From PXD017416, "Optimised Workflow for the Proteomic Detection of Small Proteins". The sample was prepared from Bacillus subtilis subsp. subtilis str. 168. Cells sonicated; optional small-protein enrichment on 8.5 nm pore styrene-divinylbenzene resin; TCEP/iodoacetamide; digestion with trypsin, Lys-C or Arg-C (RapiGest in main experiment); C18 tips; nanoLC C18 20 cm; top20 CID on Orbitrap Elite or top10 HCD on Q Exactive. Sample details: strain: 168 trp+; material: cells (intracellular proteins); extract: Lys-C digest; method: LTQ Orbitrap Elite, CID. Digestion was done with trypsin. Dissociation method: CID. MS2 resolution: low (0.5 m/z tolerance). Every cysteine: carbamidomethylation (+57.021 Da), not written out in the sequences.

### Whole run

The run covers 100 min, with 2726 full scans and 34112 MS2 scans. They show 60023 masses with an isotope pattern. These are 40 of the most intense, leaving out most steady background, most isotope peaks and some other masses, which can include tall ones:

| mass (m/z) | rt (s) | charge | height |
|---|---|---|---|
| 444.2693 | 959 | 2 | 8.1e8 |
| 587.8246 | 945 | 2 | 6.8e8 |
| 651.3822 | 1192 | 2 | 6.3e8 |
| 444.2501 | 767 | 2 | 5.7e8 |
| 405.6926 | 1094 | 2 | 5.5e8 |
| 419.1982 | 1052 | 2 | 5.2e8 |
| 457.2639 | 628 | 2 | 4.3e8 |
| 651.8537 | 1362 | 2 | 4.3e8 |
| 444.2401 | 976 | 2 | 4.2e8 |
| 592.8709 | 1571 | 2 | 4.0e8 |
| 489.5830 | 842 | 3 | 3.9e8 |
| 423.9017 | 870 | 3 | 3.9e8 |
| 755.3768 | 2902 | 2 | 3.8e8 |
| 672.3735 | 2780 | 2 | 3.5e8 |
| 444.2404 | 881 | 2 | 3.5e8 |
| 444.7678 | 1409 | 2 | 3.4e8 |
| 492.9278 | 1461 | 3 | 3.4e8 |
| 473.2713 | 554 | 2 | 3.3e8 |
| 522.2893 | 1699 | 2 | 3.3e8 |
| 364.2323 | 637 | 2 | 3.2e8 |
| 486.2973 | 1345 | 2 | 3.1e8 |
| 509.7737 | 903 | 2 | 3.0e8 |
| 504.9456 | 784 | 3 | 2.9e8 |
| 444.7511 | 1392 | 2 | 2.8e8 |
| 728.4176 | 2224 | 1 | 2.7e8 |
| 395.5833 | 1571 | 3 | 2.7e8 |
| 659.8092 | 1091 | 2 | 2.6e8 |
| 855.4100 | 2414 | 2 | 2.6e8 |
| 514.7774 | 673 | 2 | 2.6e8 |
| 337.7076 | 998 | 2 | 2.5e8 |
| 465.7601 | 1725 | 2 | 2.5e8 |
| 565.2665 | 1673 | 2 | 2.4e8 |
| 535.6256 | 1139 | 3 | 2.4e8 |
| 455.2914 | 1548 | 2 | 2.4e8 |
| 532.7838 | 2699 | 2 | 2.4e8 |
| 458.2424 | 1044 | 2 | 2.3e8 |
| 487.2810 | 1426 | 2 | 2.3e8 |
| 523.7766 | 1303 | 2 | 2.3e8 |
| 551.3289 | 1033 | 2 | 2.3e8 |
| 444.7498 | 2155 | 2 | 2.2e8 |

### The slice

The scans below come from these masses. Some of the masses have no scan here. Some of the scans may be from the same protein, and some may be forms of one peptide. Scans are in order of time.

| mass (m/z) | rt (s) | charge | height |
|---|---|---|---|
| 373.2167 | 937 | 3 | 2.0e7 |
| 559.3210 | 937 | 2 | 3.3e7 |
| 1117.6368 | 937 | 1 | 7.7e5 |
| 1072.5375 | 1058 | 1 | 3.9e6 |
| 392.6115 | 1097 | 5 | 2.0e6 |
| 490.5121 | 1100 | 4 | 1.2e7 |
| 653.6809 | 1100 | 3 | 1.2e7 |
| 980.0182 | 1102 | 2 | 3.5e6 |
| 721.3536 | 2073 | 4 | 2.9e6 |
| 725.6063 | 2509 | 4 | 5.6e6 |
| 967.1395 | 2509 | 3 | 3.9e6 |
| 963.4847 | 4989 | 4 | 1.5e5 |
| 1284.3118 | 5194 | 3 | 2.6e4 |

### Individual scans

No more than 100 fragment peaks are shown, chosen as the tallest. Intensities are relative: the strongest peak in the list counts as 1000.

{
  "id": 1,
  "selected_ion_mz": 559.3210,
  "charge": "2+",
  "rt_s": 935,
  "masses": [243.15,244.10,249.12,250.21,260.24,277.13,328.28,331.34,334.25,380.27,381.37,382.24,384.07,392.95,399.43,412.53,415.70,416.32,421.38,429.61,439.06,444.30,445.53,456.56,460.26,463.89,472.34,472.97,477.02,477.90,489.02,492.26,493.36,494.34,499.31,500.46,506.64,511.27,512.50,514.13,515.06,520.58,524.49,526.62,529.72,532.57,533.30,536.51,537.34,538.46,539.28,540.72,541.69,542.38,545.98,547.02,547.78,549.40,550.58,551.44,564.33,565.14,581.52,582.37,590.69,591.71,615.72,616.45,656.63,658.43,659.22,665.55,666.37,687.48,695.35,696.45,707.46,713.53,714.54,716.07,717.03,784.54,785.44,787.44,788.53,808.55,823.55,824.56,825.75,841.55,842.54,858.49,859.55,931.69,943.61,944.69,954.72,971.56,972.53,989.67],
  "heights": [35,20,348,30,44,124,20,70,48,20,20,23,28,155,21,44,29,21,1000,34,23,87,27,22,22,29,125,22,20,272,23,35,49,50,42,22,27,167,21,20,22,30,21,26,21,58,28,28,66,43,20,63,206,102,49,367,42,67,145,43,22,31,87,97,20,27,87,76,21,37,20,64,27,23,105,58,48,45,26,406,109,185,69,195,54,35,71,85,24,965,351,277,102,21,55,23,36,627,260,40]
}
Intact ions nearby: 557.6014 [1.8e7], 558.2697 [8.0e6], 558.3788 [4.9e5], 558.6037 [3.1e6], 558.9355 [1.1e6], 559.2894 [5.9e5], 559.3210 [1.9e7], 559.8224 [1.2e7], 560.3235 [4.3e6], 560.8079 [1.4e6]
Suggested sequence: YLGPAREAIK, 99%
Identified fragments:
260.24 y2 +IK
331.34 y3 +A
460.26 y4 +E
616.45 y5 +R
687.48 y6 +A
784.54 y7 +P
392.95 y7^2
841.55 y8 +G
421.38 y8^2
277.13 b2 +YL
334.25 b3 +G
658.43 b6 +PAR
787.44 b7 +E
858.49 b8 +A
971.56 b9 +I
823.55 y8-H2O
824.56 y8-NH3
249.12 a2
550.58 precursor-H2O^2
785.44 y7+i
788.53 b7+i
825.75 y8-NH3+i
842.54 y8+i
859.55 b8+i
972.53 b9+i

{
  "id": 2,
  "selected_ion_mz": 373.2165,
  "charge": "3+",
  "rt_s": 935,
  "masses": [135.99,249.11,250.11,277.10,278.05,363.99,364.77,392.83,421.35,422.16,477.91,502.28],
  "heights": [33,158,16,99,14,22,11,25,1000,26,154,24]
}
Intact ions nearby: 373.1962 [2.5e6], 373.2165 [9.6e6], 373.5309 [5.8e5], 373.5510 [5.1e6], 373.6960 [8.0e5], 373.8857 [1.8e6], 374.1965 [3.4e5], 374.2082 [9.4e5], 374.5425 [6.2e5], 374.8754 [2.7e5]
Same neutral mass as scan 1, in a different charge state and at about the same time. The peaks in common include that scan's b2, y7^2 and y8^2.
Suggested sequence: YLGPAREAIK, 90%
Identified fragments:
392.83 y7^2
421.35 y8^2 +G
477.91 y9^2 +L
277.10 b2 +YL
502.28 b5 +GPA
249.11 a2

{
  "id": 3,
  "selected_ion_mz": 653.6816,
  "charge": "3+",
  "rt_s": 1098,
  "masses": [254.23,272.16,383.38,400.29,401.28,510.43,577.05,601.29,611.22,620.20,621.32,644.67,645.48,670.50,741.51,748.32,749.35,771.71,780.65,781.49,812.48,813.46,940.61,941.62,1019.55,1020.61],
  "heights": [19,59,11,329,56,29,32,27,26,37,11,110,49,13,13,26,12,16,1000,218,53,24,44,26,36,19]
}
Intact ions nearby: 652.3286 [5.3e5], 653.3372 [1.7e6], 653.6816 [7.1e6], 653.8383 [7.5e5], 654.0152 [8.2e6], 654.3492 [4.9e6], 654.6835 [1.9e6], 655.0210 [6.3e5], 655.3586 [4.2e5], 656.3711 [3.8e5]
Suggested sequence: AVRETLAAKPDEYDPRK, 90%
Identified fragments:
400.29 y3 +PRK
1019.55 y8
670.50 b6
741.51 b7 +A
812.48 b8 +A
940.61 b9 +K
577.05 b11^2 +PD
780.65 b14^2 +EYD
401.28 y3+i
813.46 b8+i
941.62 b9+i

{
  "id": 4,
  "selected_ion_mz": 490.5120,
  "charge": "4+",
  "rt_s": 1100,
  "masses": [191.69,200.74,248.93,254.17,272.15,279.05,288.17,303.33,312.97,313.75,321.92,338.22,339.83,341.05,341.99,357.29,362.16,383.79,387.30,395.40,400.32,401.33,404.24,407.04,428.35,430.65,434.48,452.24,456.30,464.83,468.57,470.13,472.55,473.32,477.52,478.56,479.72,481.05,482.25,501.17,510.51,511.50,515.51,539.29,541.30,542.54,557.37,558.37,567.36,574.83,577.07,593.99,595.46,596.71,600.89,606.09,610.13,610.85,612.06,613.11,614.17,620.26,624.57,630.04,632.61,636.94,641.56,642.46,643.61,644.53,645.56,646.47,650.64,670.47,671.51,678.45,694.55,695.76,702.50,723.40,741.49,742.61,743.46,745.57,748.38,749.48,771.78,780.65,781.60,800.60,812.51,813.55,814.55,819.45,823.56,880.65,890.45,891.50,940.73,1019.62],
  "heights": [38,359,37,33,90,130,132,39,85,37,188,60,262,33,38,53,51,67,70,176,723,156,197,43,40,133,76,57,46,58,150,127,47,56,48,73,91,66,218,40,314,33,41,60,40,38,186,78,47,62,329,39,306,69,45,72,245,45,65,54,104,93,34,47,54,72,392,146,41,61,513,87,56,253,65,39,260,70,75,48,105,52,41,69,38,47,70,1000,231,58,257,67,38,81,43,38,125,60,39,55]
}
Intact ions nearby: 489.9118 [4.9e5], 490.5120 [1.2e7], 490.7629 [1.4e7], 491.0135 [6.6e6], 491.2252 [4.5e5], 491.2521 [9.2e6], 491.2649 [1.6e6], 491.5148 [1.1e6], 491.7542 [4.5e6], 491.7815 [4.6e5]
The same neutral mass as scan 3, in a different charge state and at about the same time. Shared peaks include scan 3's b6, b7, b8, b9, b11^2, b14^2 and y3.
Suggested sequence: AVRETLAAKPDEYDPRK, 99%
Identified fragments:
303.33 y2 +RK
400.32 y3 +P
200.74 y3^2
678.45 y5 +YD
339.83 y5^2
404.24 y6^2 +E
510.51 y8^2 +PD
610.13 y10^2 +AK
645.56 y11^2 +A
430.65 y11^3
468.57 y12^3 +L
456.30 b4
557.37 b5 +T
670.47 b6 +L
741.49 b7 +A
812.51 b8 +A
940.73 b9 +K
577.07 b11^2 +PD
641.56 b12^2 +E
780.65 b14^2 +YD
401.33 y3+i
558.37 b5+i
671.51 b6+i
742.61 b7+i
813.55 b8+i

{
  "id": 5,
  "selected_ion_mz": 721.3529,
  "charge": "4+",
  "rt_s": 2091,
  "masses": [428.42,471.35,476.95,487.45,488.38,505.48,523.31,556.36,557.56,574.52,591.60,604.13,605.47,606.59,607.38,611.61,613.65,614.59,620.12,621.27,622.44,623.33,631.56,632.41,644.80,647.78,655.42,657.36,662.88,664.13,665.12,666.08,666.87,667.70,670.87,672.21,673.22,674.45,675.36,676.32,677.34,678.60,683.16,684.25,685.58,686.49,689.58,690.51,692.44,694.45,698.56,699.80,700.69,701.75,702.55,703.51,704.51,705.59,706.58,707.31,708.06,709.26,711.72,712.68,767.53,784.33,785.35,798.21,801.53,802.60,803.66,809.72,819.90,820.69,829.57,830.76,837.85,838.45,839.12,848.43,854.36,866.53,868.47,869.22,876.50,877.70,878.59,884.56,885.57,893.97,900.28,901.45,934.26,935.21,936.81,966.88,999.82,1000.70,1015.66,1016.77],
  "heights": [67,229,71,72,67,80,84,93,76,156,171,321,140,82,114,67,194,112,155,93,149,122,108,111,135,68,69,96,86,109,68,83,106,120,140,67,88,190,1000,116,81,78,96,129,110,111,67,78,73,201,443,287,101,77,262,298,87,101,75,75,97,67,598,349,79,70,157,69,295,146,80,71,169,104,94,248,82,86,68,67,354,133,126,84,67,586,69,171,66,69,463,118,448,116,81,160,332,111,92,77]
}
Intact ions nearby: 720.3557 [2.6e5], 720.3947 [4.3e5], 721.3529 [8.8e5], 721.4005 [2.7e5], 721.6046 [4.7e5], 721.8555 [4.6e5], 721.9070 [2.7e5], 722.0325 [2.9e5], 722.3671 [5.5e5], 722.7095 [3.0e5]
Suggested sequence: AIHAGFTSVMIDASHHPFEENVATTAK at M+1, 90%
Identified fragments:
604.13 y11^2
877.70 y16^2
934.26 y17^2 +I
999.82 y18^2 +M
854.36 y24^3
698.56 b7
785.35 b8 +S
884.56 b9 +V
1015.66 b10 +M
838.45 b16^2
767.53 b8-H2O
866.53 b9-H2O
885.57 b9+i

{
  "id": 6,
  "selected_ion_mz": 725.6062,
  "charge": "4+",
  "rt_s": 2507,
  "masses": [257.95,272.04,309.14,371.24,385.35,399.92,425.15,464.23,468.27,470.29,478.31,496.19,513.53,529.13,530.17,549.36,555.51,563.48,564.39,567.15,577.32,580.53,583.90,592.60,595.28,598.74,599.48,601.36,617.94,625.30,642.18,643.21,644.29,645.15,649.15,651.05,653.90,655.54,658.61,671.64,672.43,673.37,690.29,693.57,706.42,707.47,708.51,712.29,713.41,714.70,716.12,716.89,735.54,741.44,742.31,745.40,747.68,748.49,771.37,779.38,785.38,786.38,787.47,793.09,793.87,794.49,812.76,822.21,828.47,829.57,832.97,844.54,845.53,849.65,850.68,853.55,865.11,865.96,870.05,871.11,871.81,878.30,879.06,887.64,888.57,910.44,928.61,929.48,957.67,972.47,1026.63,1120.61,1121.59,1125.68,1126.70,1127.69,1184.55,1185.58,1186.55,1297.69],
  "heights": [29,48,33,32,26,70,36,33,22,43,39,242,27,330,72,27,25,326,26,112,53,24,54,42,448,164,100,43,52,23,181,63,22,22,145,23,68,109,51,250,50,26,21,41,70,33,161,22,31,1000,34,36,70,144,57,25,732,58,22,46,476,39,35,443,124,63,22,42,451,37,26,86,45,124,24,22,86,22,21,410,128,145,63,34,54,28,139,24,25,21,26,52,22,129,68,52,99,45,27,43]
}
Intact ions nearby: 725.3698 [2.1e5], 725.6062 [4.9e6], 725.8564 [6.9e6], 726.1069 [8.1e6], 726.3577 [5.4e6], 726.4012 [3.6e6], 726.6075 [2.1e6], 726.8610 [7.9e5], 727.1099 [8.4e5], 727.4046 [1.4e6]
Suggested sequence: ECQELVERTGIDCLAPALGSVHGPYK, 99%
Identified fragments:
464.23 y4
601.36 y5 +H
844.54 y8 +GSV
1125.68 y11 +PAL
563.48 y11^2
598.74 y12^2 +A
655.54 y13^2 +L
735.54 y14^2 +C
793.09 y15^2 +D
849.65 y16^2 +I
878.30 y17^2 +G
928.61 y18^2 +T
671.64 y19^3 +R
714.70 y20^3 +E
1120.61 y21^2 +V
747.68 y21^3
785.38 y22^3 +L
828.47 y23^3 +E
871.11 y24^3 +Q
708.51 y20-H2O^3
642.18 b5-H2O
1184.55 b10-H2O
529.13 y15^3 or b4-H2O
741.44 b6-H2O or y21-H2O^3
845.53 y8+i
1126.70 y11+i

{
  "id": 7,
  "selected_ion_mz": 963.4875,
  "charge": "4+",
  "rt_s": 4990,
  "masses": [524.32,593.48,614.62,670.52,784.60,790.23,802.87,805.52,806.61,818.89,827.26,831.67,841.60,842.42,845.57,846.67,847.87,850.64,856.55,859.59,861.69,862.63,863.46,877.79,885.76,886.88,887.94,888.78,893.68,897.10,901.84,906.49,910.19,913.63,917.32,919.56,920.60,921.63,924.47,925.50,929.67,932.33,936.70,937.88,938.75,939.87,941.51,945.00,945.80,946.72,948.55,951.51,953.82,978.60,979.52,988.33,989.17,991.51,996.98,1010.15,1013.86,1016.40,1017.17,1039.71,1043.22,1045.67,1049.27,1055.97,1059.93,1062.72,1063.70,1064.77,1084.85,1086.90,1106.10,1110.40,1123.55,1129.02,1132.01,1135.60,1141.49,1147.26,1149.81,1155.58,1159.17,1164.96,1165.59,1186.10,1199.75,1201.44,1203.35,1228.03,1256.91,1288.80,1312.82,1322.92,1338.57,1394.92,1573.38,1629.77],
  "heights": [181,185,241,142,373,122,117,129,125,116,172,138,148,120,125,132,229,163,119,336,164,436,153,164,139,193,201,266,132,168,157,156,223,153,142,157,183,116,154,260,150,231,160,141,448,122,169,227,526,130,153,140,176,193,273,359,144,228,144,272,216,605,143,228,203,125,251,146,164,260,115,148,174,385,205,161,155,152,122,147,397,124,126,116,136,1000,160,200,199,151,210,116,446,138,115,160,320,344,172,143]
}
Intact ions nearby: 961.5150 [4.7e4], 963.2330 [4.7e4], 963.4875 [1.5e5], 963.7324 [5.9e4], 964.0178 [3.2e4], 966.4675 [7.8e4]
Suggested sequence: VVELAHFHGVSVEAELGTVGGQEDDVIAEGVIYADPK at M+1, 90%
Identified fragments:
593.48 y5
805.52 y7 +VI
862.63 y8 +G
991.51 y9 +E
1062.72 y10 +A
1338.57 b26^2
1394.92 b27^2 +I
1629.77 b32^2
1086.90 b32^3
845.57 y8-NH3
859.59 b16^2 or b25^3
938.75 y18^2 or b18^2
988.33 y19^2 or b19^2
1164.96 b34^3 or b23-H2O^2
863.46 y8+i
1063.70 y10+i

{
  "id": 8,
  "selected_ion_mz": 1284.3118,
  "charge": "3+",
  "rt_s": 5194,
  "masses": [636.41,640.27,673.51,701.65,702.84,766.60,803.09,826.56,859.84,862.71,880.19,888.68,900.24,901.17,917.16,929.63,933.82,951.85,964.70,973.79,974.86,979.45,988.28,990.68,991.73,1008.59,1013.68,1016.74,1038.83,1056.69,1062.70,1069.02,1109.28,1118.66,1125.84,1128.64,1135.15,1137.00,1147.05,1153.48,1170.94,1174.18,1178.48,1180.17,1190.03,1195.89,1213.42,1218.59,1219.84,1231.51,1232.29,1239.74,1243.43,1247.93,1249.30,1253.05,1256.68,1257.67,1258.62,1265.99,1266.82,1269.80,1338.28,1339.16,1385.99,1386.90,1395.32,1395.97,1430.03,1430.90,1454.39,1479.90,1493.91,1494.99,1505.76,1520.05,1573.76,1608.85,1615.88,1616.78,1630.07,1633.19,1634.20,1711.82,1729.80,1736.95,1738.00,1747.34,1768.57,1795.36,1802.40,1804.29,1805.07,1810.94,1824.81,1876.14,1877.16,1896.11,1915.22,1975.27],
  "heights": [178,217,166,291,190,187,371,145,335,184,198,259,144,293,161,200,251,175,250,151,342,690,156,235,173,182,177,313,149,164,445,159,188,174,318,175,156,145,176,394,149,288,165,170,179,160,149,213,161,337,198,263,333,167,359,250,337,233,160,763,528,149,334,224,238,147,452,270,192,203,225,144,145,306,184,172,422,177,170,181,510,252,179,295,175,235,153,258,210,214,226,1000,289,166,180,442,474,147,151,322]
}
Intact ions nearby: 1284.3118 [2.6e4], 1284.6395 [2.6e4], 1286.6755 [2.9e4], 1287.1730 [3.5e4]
Suggested sequence: VVELAHFHGVSVEAELGTVGGQEDDVIAEGVIYADPK at M+1, 35% or VVELAHFHGVSVEAELGTVGGQ[Deamidated]EDDVIAEGVIYADPK, 35% or another sequence or form, 30%
The extra dalton could be deamidation or an isotope peak.
Identified fragments under the best match:
862.71 y8
991.73 y9 +E
1062.70 y10 +A
1038.83 y20^2
933.82 b8
990.68 b9 +G
803.09 b15^2
1975.27 b19
1016.74 b20^2 +G
1109.28 b22^2 +GQ
1231.51 b24^2 +ED
1494.99 b29^2
1804.29 b35^2
1385.99 b27-H2O^2
1247.93 a12
859.84 b16^2 or b25^3
929.63 b18-H2O^2 or y18-H2O^2
979.45 b19-H2O^2 or y19-H2O^2
988.28 y19^2 or b19^2

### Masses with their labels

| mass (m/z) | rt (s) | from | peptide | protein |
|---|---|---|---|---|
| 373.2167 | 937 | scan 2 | YLGPAREAIK | fbaA |
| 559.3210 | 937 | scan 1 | YLGPAREAIK | fbaA |
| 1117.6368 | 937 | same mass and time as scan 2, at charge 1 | YLGPAREAIK | fbaA |
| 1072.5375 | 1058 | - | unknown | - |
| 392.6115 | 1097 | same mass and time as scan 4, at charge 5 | AVRETLAAKPDEYDPRK | fbaA |
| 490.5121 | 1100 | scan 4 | AVRETLAAKPDEYDPRK | fbaA |
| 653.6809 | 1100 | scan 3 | AVRETLAAKPDEYDPRK | fbaA |
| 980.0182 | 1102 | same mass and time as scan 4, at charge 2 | AVRETLAAKPDEYDPRK | fbaA |
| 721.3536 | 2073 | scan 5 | AIHAGFTSVMIDASHHPFEENVATTAK at M+1 | fbaA |
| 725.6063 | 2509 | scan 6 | ECQELVERTGIDCLAPALGSVHGPYK | fbaA |
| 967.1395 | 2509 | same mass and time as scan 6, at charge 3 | ECQELVERTGIDCLAPALGSVHGPYK | fbaA |
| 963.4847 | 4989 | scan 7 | VVELAHFHGVSVEAELGTVGGQEDDVIAEGVIYADPK at M+1 | fbaA |
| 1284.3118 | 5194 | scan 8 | VVELAHFHGVSVEAELGTVGGQEDDVIAEGVIYADPK at M+1 (only a guess) | fbaA, if the peptide is right |

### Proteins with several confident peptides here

- Scans 1, 2, 3, 4, 5, 6 and 7: 5 peptides of Probable fructose-bisphosphate aldolase (fbaA, P13243). These scans cover residues 96-185 and 243-269 of its 285 residues. Scan 8 may belong here too.